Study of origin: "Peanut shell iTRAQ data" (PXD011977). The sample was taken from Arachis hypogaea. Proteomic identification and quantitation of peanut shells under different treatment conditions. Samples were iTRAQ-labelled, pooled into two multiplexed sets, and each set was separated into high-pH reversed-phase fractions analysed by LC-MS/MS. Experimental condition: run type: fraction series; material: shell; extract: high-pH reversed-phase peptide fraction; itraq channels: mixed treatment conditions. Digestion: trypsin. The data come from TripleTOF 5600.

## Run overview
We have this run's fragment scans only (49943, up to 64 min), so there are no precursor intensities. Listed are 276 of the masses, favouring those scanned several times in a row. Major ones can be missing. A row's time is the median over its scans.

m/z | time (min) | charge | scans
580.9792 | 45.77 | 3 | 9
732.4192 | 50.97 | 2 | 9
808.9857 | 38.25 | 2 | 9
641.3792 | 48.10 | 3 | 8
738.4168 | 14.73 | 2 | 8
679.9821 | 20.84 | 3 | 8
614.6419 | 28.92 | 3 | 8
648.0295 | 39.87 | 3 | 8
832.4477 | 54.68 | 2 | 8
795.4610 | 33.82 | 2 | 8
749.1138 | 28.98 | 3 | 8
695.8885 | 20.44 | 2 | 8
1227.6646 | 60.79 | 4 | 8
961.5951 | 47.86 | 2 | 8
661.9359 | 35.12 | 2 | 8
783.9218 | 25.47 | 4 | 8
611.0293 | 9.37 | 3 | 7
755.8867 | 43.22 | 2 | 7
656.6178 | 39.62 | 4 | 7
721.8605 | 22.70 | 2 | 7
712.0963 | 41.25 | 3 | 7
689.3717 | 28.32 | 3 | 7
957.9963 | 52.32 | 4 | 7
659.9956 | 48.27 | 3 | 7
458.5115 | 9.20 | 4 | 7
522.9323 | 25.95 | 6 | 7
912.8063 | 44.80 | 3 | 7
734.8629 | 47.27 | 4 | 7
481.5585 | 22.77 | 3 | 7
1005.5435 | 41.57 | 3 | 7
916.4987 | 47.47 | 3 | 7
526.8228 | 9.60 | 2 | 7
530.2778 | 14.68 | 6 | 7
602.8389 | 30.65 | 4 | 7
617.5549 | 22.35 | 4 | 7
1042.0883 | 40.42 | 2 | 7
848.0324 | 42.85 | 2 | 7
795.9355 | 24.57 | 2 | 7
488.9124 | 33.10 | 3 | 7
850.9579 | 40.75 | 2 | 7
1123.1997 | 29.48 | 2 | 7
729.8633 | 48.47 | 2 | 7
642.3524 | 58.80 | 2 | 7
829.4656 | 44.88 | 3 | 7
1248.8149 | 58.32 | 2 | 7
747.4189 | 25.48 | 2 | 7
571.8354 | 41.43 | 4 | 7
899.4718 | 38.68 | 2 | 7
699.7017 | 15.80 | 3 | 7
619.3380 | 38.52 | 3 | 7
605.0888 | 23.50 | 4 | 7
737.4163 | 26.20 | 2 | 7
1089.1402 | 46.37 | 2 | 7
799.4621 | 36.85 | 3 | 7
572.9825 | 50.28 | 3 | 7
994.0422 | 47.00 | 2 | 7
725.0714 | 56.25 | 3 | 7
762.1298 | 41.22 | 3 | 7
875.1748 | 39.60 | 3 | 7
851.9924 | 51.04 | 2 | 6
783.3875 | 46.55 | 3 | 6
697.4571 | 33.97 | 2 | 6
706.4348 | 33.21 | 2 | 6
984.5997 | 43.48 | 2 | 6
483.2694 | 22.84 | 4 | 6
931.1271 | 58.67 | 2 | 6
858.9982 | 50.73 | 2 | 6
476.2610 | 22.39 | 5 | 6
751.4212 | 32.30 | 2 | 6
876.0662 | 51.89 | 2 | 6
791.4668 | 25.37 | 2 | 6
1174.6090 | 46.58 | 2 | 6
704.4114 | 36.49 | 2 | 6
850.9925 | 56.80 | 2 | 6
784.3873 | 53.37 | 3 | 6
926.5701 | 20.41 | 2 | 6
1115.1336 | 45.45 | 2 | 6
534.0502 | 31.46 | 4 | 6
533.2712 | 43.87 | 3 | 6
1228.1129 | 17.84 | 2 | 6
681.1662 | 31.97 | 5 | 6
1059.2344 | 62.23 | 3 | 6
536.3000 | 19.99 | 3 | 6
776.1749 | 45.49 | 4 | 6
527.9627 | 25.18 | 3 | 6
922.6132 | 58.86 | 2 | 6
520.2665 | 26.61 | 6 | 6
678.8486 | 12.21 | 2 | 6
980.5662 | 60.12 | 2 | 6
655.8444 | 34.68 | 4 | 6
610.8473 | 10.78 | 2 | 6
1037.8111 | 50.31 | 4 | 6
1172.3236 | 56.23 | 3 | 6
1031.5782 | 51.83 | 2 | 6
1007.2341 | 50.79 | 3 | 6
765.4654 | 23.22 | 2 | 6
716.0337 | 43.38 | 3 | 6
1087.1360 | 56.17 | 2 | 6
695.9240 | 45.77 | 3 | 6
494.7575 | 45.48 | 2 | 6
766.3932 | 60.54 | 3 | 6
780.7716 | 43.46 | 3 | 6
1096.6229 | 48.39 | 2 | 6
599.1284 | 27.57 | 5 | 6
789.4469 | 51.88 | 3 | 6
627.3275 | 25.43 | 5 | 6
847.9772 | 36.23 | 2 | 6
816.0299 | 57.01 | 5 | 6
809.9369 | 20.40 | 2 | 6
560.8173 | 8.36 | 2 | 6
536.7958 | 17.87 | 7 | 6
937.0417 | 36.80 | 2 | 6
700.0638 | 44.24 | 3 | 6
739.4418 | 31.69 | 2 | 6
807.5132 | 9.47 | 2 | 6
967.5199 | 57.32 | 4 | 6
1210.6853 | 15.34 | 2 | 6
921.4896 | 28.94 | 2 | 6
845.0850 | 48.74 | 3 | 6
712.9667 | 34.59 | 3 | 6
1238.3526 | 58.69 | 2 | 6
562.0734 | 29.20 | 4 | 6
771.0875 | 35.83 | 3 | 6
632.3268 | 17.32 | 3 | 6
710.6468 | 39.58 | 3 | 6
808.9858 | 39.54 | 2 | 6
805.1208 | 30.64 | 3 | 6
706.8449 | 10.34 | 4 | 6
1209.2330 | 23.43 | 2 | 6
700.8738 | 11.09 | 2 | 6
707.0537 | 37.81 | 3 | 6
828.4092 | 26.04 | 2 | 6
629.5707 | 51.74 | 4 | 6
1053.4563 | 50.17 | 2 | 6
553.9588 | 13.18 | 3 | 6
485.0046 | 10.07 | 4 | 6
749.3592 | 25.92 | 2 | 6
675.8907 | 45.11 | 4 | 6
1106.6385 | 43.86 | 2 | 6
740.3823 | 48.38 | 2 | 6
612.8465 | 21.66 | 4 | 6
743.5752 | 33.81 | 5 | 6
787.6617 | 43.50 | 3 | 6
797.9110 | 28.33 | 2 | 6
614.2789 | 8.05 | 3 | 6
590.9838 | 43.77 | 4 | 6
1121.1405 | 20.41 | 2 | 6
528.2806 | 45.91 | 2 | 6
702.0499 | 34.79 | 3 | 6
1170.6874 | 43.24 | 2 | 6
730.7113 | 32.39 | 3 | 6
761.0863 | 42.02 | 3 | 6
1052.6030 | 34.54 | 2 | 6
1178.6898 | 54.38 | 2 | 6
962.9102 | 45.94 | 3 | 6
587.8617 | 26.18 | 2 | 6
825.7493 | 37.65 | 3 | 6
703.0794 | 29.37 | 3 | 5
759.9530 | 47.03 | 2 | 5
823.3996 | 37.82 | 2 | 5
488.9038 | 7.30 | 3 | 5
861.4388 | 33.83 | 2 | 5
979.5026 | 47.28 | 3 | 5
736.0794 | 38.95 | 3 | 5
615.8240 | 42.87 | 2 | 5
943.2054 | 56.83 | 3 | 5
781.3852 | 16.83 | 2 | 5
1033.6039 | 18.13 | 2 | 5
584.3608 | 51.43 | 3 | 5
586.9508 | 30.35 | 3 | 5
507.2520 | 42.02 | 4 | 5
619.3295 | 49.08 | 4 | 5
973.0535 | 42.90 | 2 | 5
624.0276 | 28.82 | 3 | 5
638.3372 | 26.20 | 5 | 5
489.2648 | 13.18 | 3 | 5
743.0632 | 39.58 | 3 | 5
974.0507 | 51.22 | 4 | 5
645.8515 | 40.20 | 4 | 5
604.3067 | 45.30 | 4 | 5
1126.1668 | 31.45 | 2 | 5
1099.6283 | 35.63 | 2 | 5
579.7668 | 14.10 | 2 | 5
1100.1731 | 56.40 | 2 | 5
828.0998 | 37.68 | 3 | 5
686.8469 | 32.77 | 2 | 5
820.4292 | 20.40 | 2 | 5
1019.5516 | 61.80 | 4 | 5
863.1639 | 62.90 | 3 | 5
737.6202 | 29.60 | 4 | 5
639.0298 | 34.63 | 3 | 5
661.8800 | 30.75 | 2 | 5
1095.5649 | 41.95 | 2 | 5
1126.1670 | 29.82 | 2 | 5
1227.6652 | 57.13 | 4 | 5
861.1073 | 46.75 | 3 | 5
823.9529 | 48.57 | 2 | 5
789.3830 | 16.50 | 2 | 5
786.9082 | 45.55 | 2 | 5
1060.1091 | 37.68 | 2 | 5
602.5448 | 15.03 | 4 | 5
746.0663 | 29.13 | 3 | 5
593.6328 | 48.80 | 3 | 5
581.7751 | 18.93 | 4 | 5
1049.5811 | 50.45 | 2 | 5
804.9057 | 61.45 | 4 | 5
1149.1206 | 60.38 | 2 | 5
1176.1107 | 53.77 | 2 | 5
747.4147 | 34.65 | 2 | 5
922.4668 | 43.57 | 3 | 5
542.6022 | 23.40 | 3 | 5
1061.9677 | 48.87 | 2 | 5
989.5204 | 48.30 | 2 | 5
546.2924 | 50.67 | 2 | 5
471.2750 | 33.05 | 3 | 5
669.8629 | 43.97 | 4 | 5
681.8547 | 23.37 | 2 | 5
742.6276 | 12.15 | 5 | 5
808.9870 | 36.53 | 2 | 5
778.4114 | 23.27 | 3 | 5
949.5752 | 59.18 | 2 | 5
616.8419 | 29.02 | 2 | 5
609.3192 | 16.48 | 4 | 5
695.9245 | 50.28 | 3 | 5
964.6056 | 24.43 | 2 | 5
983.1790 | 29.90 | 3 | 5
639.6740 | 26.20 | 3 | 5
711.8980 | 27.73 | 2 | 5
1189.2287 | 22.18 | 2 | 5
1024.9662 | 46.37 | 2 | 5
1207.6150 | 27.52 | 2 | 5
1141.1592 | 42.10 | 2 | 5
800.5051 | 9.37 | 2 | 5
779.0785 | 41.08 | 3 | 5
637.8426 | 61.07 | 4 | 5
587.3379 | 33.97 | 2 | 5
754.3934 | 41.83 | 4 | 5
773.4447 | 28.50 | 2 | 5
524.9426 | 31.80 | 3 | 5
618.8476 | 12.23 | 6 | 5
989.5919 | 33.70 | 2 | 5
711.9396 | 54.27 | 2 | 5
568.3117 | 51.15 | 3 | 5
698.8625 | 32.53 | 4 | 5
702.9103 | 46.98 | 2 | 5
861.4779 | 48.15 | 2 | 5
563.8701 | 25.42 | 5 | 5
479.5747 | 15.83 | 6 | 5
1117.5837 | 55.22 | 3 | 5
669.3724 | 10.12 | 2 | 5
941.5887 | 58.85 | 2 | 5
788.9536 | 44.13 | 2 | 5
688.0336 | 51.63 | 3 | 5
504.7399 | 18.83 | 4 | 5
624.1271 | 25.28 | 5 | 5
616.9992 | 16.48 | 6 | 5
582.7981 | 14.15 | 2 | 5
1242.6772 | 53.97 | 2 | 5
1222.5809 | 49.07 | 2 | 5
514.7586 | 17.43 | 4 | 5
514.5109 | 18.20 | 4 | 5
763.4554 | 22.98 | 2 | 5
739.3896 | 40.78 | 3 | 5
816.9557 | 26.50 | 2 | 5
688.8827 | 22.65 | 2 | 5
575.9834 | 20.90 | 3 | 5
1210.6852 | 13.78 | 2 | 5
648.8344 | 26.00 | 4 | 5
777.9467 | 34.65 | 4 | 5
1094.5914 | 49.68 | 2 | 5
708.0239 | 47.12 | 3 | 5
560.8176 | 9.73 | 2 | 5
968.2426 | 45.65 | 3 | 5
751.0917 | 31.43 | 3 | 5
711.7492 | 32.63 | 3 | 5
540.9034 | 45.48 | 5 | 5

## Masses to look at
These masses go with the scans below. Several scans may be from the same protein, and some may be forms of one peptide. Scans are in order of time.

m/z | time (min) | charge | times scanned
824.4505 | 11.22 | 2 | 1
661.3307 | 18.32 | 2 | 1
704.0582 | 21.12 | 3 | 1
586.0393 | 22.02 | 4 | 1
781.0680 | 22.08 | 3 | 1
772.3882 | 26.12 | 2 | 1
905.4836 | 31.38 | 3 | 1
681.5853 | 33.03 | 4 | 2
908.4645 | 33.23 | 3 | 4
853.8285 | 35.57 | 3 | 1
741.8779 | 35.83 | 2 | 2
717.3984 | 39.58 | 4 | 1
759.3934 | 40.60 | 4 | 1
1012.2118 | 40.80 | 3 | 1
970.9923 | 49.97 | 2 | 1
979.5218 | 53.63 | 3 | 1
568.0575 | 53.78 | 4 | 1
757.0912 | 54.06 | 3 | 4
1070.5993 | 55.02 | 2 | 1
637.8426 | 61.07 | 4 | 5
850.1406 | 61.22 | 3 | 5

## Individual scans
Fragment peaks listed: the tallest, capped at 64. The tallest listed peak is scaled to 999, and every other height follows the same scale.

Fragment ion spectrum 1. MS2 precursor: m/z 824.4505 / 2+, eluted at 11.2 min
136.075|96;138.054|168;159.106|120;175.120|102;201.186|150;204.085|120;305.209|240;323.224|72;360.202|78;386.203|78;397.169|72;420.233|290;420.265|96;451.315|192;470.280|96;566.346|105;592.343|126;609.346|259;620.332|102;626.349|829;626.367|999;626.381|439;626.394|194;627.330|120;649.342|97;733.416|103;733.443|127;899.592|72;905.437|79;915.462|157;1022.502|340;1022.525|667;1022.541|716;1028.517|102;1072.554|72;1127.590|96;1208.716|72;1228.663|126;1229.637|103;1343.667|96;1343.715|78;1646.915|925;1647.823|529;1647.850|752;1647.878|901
Potential peptides:
* [iTRAQ8plex]-DTVISSDPPVSAR 0.99
Labelled peaks: 175.12 y1, 420.23 b1, 609.35 y6-NH3, 626.37 y6, 733.44 b4, 915.46 y9, 1022.53 b7, 1028.52 y10, 1127.59 y11, 1228.66 y12

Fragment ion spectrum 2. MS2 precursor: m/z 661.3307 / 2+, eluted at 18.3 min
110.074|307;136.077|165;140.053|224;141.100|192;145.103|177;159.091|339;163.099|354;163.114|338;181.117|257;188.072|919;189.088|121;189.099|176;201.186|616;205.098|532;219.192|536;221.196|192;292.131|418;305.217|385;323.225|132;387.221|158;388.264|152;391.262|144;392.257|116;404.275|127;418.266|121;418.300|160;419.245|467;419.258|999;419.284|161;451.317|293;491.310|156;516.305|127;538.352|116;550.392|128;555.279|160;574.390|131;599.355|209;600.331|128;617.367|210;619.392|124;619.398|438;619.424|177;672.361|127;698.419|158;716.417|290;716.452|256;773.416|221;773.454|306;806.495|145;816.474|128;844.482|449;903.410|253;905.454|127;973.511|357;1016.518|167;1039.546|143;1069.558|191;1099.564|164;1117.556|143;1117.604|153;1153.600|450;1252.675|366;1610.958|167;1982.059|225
Potential peptides:
* [iTRAQ8plex]-NPTVGAEGSW 0.99
Labelled peaks: 159.09 W immonium, 205.10 y1, 292.13 y2, 391.26 a1, 419.26 b1, 516.31 b2, 555.28 internal PTVGAE, 599.36 b3-H2O, 600.33 b3-NH3, 617.37 b3, 698.42 b4-H2O, 716.42 b4, 773.45 b5, 844.48 b6, 903.41 y9, 973.51 b7, 1099.56 b9-H2O

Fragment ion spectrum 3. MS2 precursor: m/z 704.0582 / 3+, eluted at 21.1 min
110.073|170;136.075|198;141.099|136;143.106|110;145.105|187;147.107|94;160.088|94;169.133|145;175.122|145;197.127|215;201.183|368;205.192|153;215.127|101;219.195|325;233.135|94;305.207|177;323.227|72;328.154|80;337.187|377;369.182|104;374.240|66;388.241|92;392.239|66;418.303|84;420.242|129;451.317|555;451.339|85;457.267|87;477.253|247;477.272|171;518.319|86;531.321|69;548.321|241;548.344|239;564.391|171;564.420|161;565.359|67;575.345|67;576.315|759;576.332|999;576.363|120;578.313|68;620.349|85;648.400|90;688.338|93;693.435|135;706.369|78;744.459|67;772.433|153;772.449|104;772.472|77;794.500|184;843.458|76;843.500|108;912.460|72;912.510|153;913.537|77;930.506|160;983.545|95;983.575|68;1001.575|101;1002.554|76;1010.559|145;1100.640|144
Potential peptides:
* [iTRAQ8plex]-DGVPVASAVSETELK[iTRAQ8plex] 0.99
Labelled peaks: 392.24 a1, 420.24 b1, 451.32 y1, 477.25 b2, 548.34 a3, 564.39 y2, 576.33 b3, 693.44 y3, 744.46 a5, 772.45 b5, 794.50 y4, 843.50 b6, 912.51 b7-H2O, 930.51 b7, 983.55 b8-H2O, 1001.58 b8, 1010.56 y6, 1100.64 b9

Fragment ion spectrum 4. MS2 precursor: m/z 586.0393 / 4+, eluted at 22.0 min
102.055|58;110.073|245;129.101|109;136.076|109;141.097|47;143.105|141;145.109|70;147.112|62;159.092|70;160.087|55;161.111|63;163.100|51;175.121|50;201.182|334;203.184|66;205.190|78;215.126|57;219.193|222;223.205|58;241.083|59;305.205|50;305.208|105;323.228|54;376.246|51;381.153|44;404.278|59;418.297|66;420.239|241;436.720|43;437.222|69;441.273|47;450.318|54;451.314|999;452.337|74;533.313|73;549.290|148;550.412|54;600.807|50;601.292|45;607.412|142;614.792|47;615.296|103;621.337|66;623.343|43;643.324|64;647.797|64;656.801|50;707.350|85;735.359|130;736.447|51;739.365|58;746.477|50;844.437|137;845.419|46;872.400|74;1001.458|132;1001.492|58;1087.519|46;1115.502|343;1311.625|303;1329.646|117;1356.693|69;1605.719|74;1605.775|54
Potential peptides:
* [iTRAQ8plex]-DEWHENLTFEEGVK[iTRAQ8plex] 0.99
Labelled peaks: 102.06 E immonium, 110.07 H immonium, 159.09 W immonium, 381.15 internal HEN, 420.24 b1, 436.72 b4++, 451.31 y1, 549.29 b2, 607.41 y3, 614.79 b7++, 656.80 b8-NH3++, 735.36 b3, 736.45 y4, 1001.46 b5, 1115.50 b6, 1311.63 b8-H2O, 1329.65 b8, 1605.78 b10

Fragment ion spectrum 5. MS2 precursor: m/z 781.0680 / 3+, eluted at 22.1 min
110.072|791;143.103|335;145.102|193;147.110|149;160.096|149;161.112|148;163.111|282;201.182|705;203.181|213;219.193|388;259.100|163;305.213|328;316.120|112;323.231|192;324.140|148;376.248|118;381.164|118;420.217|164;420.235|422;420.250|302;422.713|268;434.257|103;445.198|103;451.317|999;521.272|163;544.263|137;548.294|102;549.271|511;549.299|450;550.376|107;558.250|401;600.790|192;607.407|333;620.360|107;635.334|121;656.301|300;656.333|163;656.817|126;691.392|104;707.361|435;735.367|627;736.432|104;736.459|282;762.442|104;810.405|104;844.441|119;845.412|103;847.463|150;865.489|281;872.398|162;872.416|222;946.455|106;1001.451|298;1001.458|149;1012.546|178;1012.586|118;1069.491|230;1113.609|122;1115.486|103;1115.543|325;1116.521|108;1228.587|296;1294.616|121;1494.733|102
The same neutral mass as scan 4, at another charge and at about the same time. The peaks in common include scan 4's b1, b3, b5, b6, y1, y3 and y4.
Potential peptides:
* [iTRAQ8plex]-DEWHENLTFEEGVK[iTRAQ8plex] 0.99
Labelled peaks: 110.07 H immonium, 305.21 tag ion, 420.24 b1, 451.32 y1, 548.29 y7-H2O++, 549.27 b2, 550.38 y2, 558.25 b6++, 607.41 y3, 656.30 b8-H2O++, 656.82 b8-NH3++, 707.36 a3, 735.37 b3, 736.46 y4, 847.46 y5-H2O, 865.49 y5, 872.42 b4, 1001.46 b5, 1012.55 y6, 1113.61 y7, 1115.49 b6, 1228.59 b7

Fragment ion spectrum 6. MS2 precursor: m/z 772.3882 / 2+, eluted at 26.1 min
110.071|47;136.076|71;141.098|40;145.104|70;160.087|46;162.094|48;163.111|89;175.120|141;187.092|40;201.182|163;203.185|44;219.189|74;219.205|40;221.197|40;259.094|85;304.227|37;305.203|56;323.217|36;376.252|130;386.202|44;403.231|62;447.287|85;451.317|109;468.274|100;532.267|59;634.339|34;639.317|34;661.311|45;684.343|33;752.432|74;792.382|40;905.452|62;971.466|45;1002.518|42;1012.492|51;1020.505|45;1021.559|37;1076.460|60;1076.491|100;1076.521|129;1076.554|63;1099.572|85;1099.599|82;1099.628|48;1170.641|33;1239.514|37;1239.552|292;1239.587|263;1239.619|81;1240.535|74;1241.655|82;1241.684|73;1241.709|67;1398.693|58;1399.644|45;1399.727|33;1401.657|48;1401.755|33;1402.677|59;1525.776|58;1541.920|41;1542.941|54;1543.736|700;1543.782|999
Potential peptides:
* [iTRAQ8plex]-YGNLMEEVER 0.90
Labelled peaks: 136.08 Y immonium, 175.12 y1, 386.20 y3-NH3, 403.23 y3, 468.27 b1, 532.27 y4, 661.31 y5, 752.43 b4, 905.45 y7, 1012.49 b6, 1076.49 y9

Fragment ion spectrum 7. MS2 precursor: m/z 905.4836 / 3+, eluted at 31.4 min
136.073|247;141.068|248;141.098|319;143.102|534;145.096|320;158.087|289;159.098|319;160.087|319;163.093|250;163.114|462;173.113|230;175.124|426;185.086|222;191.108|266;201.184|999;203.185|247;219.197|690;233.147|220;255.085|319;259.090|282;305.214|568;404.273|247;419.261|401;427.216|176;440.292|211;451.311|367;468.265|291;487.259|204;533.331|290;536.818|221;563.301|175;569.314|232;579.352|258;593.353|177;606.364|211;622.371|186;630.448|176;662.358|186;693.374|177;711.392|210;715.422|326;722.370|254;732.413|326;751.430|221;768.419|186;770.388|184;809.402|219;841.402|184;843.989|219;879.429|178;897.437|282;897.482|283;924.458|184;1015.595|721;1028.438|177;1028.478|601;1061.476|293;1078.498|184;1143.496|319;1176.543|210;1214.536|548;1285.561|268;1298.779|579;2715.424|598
Potential peptides:
* [iTRAQ8plex]-YK[iTRAQ8plex]N[Deamidated]GILMAADMGGSYGSTLR 0.90
Labelled peaks: 136.07 Y immonium, 468.27 b1, 536.82 b4++, 593.35 b5++, 715.42 b7++, 841.40 y17-H2O++, 879.43 y9-H2O, 897.44 y9, 1015.60 b3, 1028.48 y10, 1143.50 y11, 1214.54 y12, 1285.56 y13, 1298.78 b6

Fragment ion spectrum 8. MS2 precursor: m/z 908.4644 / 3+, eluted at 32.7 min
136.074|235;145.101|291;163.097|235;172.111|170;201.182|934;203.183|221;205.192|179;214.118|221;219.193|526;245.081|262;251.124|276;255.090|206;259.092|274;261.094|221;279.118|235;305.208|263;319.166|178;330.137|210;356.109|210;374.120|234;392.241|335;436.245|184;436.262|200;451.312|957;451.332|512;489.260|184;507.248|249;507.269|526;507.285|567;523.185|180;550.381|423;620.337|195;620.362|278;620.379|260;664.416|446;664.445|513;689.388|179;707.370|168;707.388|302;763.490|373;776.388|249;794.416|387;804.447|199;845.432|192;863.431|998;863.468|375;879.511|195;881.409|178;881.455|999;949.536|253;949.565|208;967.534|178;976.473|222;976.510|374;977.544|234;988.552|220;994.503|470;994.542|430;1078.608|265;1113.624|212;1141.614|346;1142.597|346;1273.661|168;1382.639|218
Potential peptides:
* [iTRAQ8plex]-SDLSSSIFMEDEEADVNVK[iTRAQ8plex] 0.99
Labelled peaks: 356.11 internal EDE-H2O, 374.12 internal EDE, 392.24 b1, 451.31 y1, 489.26 b2-H2O, 507.27 b2, 523.19 internal FMED, 550.38 y2, 620.36 b3, 689.39 b4-H2O, 707.39 b4, 763.49 y4, 794.42 b5, 863.43 b6-H2O, 881.46 b6, 949.57 y6, 976.51 b7-H2O, 994.54 b7, 1078.61 y7, 1141.61 b8

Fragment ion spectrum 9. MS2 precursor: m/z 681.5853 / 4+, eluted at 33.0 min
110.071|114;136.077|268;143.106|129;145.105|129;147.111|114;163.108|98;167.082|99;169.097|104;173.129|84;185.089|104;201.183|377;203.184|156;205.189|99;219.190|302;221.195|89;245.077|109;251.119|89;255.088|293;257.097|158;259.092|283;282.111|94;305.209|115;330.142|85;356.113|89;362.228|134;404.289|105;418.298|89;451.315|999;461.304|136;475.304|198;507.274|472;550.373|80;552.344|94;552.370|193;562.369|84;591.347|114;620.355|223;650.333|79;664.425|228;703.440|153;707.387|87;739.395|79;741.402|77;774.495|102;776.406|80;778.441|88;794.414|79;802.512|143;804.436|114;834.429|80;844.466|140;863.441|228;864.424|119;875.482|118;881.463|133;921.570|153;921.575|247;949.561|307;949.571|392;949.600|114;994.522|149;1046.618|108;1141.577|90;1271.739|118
Same neutral mass as scan 8, in a different charge state and at about the same time. The peaks in common include scan 8's b2, b3, b4, b5, b6, b7, y1 and y6.
Potential peptides:
* [iTRAQ8plex]-SDLSSSIFMEDEEADVNVK[iTRAQ8plex] 0.99
Labelled peaks: 451.32 y1, 507.27 b2, 620.36 b3, 664.43 y3, 707.39 b4, 776.41 b5-H2O, 794.41 b5, 863.44 b6-H2O, 881.46 b6, 949.56 y6, 994.52 b7
Probable co-eluting peptide: [iTRAQ8plex]-RLEVFPPQSTLDPSIYGDQTSTITK[iTRAQ8plex], 5+, precursor 681.17. Ions: 703.44 b3, 802.51 b4, 949.57 b5, 1271.74 b8

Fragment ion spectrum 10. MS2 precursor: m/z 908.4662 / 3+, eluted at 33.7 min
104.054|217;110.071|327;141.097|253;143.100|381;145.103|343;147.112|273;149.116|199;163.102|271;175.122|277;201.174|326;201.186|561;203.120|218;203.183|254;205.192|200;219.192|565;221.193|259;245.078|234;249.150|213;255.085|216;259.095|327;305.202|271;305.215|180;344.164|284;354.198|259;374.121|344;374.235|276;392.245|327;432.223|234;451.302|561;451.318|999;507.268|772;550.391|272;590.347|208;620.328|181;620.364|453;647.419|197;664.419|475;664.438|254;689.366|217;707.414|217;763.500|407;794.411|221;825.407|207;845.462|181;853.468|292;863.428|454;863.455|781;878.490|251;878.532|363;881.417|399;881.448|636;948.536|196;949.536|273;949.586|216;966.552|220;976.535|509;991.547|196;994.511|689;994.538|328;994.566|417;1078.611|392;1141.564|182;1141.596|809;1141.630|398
Same precursor as scan 8. The peaks in common include that scan's b5, b6, b7, b8, y1, y2, y4 and y7.
Potential peptides:
* [iTRAQ8plex]-SDLSSSIFMEDEEADVNVK[iTRAQ8plex] 0.99
Labelled peaks: 104.05 M immonium, 305.22 tag ion, 374.12 internal EDE, 392.25 b1, 451.32 y1, 507.27 b2, 550.39 y2, 620.36 b3, 664.44 y3, 689.37 b4-H2O, 763.50 y4, 794.41 b5, 863.43 b6-H2O, 878.53 y5, 881.45 b6, 976.54 b7-H2O, 994.54 b7, 1078.61 y7, 1141.60 b8

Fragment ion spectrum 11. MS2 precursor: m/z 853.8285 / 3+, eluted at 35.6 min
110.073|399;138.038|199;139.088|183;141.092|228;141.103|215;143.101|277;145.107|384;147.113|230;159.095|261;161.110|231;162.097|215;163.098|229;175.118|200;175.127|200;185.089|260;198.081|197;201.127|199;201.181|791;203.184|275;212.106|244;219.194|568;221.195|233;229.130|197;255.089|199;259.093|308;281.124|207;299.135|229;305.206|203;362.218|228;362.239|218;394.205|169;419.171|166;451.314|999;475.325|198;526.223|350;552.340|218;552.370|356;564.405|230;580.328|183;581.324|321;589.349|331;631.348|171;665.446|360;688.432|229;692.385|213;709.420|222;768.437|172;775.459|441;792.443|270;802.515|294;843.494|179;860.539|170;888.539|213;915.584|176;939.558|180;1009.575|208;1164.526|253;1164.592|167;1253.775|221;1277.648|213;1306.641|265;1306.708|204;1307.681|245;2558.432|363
Potential peptides:
* [iTRAQ8plex]-GLNVSLSTDDPLQIHLTK[iTRAQ8plex] 0.99
Labelled peaks: 110.07 H immonium, 362.24 b1, 451.31 y1, 475.33 b2, 552.37 y2, 665.45 y3, 688.43 b4, 775.46 b5, 802.52 y4, 888.54 b6, 915.58 y5, 1253.78 y8

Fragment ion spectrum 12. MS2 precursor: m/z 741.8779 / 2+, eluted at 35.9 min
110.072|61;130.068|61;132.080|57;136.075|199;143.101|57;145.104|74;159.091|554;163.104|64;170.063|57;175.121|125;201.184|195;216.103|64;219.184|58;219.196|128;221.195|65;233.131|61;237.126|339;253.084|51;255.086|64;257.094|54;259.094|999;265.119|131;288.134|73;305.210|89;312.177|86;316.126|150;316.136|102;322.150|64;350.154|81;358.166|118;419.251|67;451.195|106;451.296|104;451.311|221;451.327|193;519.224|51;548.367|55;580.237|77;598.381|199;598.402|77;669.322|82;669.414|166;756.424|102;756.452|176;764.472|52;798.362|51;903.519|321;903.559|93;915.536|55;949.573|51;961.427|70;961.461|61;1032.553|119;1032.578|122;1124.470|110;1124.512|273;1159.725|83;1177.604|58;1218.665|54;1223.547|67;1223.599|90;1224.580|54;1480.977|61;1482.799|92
Potential peptides:
* TYWEFSAFK[iTRAQ8plex] 0.99
Labelled peaks: 136.08 Y immonium, 159.09 W immonium, 237.13 a2, 265.12 b2, 305.21 tag ion, 451.20 b3, 451.31 y1, 580.24 b4, 598.38 y2, 669.41 y3, 756.45 y4, 903.52 y5, 1032.58 y6, 1218.67 y7

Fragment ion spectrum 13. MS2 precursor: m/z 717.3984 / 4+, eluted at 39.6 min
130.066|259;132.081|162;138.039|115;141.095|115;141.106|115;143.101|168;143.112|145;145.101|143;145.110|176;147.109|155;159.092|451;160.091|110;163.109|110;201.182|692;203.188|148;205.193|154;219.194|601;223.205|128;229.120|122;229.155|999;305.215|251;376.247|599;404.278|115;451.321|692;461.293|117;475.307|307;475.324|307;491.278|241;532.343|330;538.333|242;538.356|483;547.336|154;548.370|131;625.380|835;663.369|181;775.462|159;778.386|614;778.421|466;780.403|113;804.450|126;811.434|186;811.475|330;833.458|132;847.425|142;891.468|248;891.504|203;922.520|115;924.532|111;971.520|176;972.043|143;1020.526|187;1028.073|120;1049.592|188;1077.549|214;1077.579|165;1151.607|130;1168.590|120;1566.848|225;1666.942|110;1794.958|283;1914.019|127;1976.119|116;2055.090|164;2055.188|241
Potential peptides:
* [iTRAQ8plex]-AVGMDLEGGK[iTRAQ8plex]VEFLWSSK[iTRAQ8plex] isolated at M+1 0.99
Labelled peaks: 159.09 W immonium, 376.25 b1, 451.32 y1, 475.32 b2, 532.34 b3, 538.36 y2, 625.38 y3, 663.37 b4, 778.42 b5, 811.48 y4, 891.50 b6, 924.53 y5, 971.52 b13++, 1020.53 b7, 1028.07 b14++, 1077.55 b8, 1566.85 b10, 1794.96 b12

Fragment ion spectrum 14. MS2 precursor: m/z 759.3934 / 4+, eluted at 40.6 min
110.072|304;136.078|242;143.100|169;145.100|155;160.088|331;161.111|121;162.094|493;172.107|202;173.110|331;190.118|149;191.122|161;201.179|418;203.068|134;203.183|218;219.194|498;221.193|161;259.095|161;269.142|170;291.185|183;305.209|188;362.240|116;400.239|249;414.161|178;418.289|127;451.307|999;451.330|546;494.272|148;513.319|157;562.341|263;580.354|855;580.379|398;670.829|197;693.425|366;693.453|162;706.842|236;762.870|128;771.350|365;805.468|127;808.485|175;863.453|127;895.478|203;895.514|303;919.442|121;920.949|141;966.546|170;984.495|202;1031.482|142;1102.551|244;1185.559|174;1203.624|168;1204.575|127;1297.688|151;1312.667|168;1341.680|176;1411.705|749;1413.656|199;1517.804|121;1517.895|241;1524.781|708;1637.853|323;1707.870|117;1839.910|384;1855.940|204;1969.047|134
Potential peptides:
* [iTRAQ8plex]-GMYDFLATHAIISDQTASDIEK[iTRAQ8plex] 0.99
Labelled peaks: 110.07 H immonium, 136.08 Y immonium, 362.24 b1, 562.34 y2-H2O, 580.35 y2, 670.83 b9++, 693.45 y3, 771.35 b4, 808.49 y4, 895.51 y5, 966.55 y6, 984.50 b15++, 1102.55 b7, 1203.62 b8, 1411.71 b10, 1524.78 b11, 1637.85 b12, 1839.91 b14

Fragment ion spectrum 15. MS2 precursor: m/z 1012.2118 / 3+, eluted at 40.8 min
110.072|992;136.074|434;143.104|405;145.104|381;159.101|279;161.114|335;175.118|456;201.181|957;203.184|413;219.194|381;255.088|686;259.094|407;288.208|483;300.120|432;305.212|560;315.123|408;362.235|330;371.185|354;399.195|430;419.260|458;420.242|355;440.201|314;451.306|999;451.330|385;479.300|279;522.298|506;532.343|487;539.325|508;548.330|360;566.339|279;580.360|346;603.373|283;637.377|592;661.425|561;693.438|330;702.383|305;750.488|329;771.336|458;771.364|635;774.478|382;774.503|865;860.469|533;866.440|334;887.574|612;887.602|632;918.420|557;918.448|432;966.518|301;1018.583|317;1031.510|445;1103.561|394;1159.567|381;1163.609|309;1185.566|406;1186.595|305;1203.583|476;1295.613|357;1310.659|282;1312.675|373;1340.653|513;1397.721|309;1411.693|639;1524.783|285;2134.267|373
Same neutral mass as scan 14, in a different charge state and at about the same time. The peaks in common include scan 14's b1, b4, b10, b11, y2 and y3.
Potential peptides:
* [iTRAQ8plex]-GMYDFLATHAIISDQTASDIEK[iTRAQ8plex] 0.99
Labelled peaks: 110.07 H immonium, 136.07 Y immonium, 305.21 tag ion, 362.24 b1, 580.36 y2, 693.44 y3, 771.36 b4, 918.42 b5, 1031.51 b6, 1203.58 b8, 1310.66 y9, 1340.65 b9, 1397.72 y10, 1411.69 b10, 1524.78 b11

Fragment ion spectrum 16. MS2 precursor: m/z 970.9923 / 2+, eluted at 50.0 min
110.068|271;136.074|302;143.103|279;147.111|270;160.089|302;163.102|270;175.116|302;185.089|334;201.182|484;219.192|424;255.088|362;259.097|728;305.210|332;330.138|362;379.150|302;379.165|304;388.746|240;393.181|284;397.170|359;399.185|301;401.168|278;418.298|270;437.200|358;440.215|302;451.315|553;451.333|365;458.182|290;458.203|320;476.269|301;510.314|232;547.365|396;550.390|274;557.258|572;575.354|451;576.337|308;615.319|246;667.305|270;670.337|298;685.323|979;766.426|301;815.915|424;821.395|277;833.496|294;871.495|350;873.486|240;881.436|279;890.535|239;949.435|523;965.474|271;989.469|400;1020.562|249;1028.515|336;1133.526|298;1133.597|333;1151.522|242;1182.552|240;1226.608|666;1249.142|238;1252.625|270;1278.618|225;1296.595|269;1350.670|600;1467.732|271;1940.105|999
Potential peptides: none found

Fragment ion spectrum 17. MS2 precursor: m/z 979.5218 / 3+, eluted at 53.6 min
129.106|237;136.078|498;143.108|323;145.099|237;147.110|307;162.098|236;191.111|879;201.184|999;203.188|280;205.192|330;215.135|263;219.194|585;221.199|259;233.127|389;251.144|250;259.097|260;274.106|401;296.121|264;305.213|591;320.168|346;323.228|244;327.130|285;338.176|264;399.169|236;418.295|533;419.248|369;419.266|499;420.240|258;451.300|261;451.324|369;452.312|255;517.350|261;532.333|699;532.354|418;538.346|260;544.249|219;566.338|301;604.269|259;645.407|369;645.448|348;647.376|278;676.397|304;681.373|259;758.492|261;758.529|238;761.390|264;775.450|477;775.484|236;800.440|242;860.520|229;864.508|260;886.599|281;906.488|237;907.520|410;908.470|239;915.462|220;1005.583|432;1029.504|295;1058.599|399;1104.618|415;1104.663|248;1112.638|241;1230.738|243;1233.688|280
Potential peptides:
* [iTRAQ8plex]-LNSGVMVVEPSETLFNDMMSK[iTRAQ8plex] 0.99
Labelled peaks: 305.21 tag ion, 418.30 b1, 451.32 y1, 532.33 b2, 538.35 y2, 676.40 b4, 775.45 b5, 800.44 y4, 906.49 b6, 915.46 y5, 1005.58 b7, 1029.50 y6, 1104.62 b8, 1233.69 b9

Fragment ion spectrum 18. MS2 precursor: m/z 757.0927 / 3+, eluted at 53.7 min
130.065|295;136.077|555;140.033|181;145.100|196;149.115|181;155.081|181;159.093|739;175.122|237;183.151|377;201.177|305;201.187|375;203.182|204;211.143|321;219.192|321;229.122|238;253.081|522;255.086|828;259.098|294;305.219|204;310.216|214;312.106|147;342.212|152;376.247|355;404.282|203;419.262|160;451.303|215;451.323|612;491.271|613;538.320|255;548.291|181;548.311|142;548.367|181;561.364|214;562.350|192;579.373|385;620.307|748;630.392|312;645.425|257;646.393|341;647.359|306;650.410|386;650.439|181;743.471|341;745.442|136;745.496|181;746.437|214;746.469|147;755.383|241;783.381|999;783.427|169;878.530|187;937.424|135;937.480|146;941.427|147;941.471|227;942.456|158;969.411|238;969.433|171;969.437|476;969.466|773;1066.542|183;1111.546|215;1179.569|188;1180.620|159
Potential peptides:
* [iTRAQ8plex]-ADEYWPLVLDIAQK[iTRAQ8plex] 0.99
Labelled peaks: 136.08 Y immonium, 159.09 W immonium, 376.25 b1, 451.32 y1, 491.27 b2, 538.32 internal PLVLD, 561.36 y2-H2O, 562.35 y2-NH3, 579.37 y2, 620.31 b3, 650.41 y3, 746.47 y4-NH3, 755.38 a4, 783.38 b4, 878.53 y5, 969.47 b5, 1179.57 b7

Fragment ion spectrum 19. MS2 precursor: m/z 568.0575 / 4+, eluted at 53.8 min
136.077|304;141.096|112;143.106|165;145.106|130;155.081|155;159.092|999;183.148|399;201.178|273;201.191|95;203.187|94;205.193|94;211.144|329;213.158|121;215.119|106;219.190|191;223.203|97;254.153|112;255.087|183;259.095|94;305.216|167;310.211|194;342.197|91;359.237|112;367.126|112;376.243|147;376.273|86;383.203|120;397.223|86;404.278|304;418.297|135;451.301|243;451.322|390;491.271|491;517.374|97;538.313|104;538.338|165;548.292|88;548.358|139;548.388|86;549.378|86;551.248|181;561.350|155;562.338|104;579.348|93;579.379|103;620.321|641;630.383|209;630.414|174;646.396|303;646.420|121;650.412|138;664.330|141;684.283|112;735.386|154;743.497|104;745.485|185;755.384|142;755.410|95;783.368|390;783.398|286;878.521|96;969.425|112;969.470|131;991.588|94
Same neutral mass as scan 18, in a different charge state and at about the same time. The peaks in common include scan 18's b2, b3, b4, b5, y1, y2, y3 and y5.
Potential peptides:
* [iTRAQ8plex]-ADEYWPLVLDIAQK[iTRAQ8plex] 0.99
Labelled peaks: 136.08 Y immonium, 159.09 W immonium, 310.21 internal PLV, 376.24 b1, 397.22 internal WPL, 451.32 y1, 491.27 b2, 579.38 y2, 620.32 b3, 650.41 y3, 745.49 y4-H2O, 755.38 a4, 783.37 b4, 878.52 y5, 969.47 b5

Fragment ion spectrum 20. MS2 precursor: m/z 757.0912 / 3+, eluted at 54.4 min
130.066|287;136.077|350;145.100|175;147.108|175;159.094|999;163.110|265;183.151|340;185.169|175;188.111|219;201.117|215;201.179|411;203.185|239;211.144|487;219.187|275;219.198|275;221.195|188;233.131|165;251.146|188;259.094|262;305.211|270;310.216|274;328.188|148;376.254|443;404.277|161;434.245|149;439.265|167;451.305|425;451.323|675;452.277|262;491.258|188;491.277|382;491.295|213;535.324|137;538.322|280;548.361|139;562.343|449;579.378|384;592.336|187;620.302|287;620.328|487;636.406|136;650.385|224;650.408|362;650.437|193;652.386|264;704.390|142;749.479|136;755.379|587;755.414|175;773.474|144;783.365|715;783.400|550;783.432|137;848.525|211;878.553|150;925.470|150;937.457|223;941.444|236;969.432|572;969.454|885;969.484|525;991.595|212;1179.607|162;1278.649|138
Same precursor as scan 18. The peaks in common include that scan's b1, b2, b5, y1, y2 and y3.
Potential peptides:
* [iTRAQ8plex]-ADEYWPLVLDIAQK[iTRAQ8plex] 0.99
Labelled peaks: 136.08 Y immonium, 159.09 W immonium, 305.21 tag ion, 328.19 internal VLD, 376.25 b1, 451.32 y1, 491.28 b2, 538.32 internal PLVLD, 562.34 y2-NH3, 579.38 y2, 592.34 a3, 620.33 b3, 650.41 y3, 969.45 b5, 991.60 y6, 1179.61 b7, 1278.65 b8

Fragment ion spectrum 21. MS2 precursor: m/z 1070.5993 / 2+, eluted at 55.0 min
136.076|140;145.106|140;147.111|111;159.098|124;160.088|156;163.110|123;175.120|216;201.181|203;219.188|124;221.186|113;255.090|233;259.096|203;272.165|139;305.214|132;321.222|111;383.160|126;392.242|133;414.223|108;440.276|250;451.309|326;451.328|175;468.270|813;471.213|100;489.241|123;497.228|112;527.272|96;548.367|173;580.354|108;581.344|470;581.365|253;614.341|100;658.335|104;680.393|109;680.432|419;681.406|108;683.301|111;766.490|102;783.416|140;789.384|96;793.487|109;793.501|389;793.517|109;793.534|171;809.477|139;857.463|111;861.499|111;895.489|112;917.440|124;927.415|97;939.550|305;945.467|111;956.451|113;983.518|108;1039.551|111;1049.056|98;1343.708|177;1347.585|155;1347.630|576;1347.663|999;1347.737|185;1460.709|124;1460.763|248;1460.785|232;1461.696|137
Potential peptides:
* [iTRAQ8plex]-YLVLPWFHEFTVER 0.90
Labelled peaks: 136.08 Y immonium, 175.12 y1, 305.21 tag ion, 440.28 a1, 468.27 b1, 471.21 internal WFH, 581.37 b2, 680.43 b3, 793.52 b4, 917.44 y7, 983.52 b13++, 1347.66 y10, 1460.71 y11

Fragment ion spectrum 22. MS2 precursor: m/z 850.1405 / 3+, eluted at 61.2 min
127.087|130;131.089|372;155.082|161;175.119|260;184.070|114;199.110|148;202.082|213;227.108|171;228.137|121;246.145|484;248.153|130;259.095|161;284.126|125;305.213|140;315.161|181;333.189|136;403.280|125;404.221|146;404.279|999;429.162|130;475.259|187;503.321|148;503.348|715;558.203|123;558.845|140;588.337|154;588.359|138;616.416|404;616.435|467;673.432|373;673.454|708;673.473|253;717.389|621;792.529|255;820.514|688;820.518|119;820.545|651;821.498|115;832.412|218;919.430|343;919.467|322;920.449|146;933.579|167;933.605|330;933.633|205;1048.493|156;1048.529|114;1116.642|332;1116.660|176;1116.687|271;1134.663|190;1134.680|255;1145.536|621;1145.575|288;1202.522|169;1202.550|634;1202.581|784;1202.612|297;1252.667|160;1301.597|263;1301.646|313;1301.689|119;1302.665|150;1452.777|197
Potential peptides:
* [iTRAQ8plex]-VVLGFLNSLVGPESDELAAASR 0.99
Labelled peaks: 127.09 internal GP-CO, 155.08 internal GP, 175.12 y1, 184.07 internal NS-H2O, 202.08 internal NS, 284.13 internal GPE, 305.21 tag ion, 333.19 y3, 404.22 y4, 404.28 b1, 429.16 internal PESD, 475.26 y5, 503.35 b2, 558.20 internal PESDE, 588.34 y6, 616.44 b3, 673.45 b4, 717.39 y7, 792.53 a5, 820.52 b5, 832.41 y8, 919.43 y9, 933.61 b6, 1048.49 y10, 1116.66 b8-H2O, 1134.68 b8, 1145.54 y11, 1202.55 y12, 1301.65 y13

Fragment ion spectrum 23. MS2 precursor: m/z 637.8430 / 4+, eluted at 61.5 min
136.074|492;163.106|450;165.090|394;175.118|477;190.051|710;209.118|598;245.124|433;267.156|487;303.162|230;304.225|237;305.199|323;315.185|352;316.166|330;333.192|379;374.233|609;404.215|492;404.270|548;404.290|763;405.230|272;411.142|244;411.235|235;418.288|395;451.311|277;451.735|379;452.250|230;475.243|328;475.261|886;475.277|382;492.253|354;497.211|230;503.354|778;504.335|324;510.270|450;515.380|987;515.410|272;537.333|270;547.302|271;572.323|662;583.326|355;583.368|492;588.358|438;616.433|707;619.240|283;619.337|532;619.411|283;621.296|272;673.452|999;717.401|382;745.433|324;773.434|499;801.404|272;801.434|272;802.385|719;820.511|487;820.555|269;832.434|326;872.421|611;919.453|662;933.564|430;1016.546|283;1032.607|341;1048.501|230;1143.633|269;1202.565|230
The same neutral mass as scan 22, in a different charge state and at about the same time. Recurring here: that scan's b4, b5, y1, y3, y5, y7, y10 and y12.
Potential peptides:
* [iTRAQ8plex]-VVLGFLNSLVGPESDELAAASR 0.99
Labelled peaks: 175.12 y1, 245.12 y2-NH3, 316.17 y3-NH3, 333.19 y3, 475.26 y5, 503.35 b2, 616.43 b3, 673.45 b4, 717.40 y7, 820.51 b5, 919.45 y9, 1048.50 y10, 1202.57 y12

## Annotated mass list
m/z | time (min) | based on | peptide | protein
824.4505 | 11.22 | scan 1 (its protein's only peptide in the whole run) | [iTRAQ8plex]-DTVISSDPPVSAR | Alpha/beta hydrolase fold-3 domain-containing protein (A0A444X3C5) (rests on one peptide)
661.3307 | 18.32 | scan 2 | [iTRAQ8plex]-NPTVGAEGSW | Proteasome subunit beta (A0A445D987)
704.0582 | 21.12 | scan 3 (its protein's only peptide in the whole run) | [iTRAQ8plex]-DGVPVASAVSETELK[iTRAQ8plex] | Exocyst complex component Sec3 PIP2-binding N-terminal domain-containing protein (A0A444YWN3) (rests on one peptide)
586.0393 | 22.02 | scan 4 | [iTRAQ8plex]-DEWHENLTFEEGVK[iTRAQ8plex] | Proteasome subunit beta (A0A445D987)
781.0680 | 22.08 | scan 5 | [iTRAQ8plex]-DEWHENLTFEEGVK[iTRAQ8plex] | Proteasome subunit beta (A0A445D987)
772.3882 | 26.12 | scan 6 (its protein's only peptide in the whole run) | [iTRAQ8plex]-YGNLMEEVER | Cell division cycle 5-like protein (A0A445EDG4) (rests on one peptide)
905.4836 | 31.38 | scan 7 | [iTRAQ8plex]-YK[iTRAQ8plex]N[Deamidated]GILMAADMGGSYGSTLR | Proteasome subunit beta (A0A445D987)
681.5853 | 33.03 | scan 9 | [iTRAQ8plex]-SDLSSSIFMEDEEADVNVK[iTRAQ8plex] | tyrosine--tRNA ligase (A0A445E7G1)
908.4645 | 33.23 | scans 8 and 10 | [iTRAQ8plex]-SDLSSSIFMEDEEADVNVK[iTRAQ8plex] | tyrosine--tRNA ligase (A0A445E7G1)
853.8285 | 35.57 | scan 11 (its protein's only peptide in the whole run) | [iTRAQ8plex]-GLNVSLSTDDPLQIHLTK[iTRAQ8plex] | AMP deaminase (A0A445DP62) (rests on one peptide)
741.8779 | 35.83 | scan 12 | TYWEFSAFK[iTRAQ8plex] | Proteasome subunit beta (A0A445D987)
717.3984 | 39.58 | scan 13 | [iTRAQ8plex]-AVGMDLEGGK[iTRAQ8plex]VEFLWSSK[iTRAQ8plex] isolated at M+1 | tyrosine--tRNA ligase (A0A445E7G1)
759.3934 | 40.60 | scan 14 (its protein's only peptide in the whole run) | [iTRAQ8plex]-GMYDFLATHAIISDQTASDIEK[iTRAQ8plex] | Carboxypeptidase (A0A445E1T5) (rests on one peptide)
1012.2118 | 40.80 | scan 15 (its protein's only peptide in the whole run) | [iTRAQ8plex]-GMYDFLATHAIISDQTASDIEK[iTRAQ8plex] | Carboxypeptidase (A0A445E1T5) (rests on one peptide)
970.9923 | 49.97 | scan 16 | not assigned | -
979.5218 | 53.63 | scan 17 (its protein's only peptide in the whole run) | [iTRAQ8plex]-LNSGVMVVEPSETLFNDMMSK[iTRAQ8plex] | Hexosyltransferase (A0A444YKI3) (rests on one peptide)
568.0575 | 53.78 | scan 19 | [iTRAQ8plex]-ADEYWPLVLDIAQK[iTRAQ8plex] | tyrosine--tRNA ligase (A0A445E7G1)
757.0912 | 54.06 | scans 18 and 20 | [iTRAQ8plex]-ADEYWPLVLDIAQK[iTRAQ8plex] | tyrosine--tRNA ligase (A0A445E7G1)
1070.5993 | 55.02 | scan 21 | [iTRAQ8plex]-YLVLPWFHEFTVER | tyrosine--tRNA ligase (A0A445E7G1)
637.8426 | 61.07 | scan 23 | [iTRAQ8plex]-VVLGFLNSLVGPESDELAAASR | Protein disulfide-isomerase (A0A444Y833)
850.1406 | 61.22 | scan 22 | [iTRAQ8plex]-VVLGFLNSLVGPESDELAAASR | Protein disulfide-isomerase (A0A444Y833)

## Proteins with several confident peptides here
- Scans 2, 4, 5, 7 and 12: 4 peptides of Proteasome subunit beta (Ahy_A05g025710, A0A445D987). These scans cover residues 29-48, 165-178 and 218-236 of its 236 residues.
- Scans 8, 9, 10, 13, 18, 19, 20 and 21: 4 peptides of tyrosine--tRNA ligase (Ahy_A02g005636, A0A445E7G1). These scans cover residues 125-142, 148-161, 252-270 and 292-305 of its 845 residues.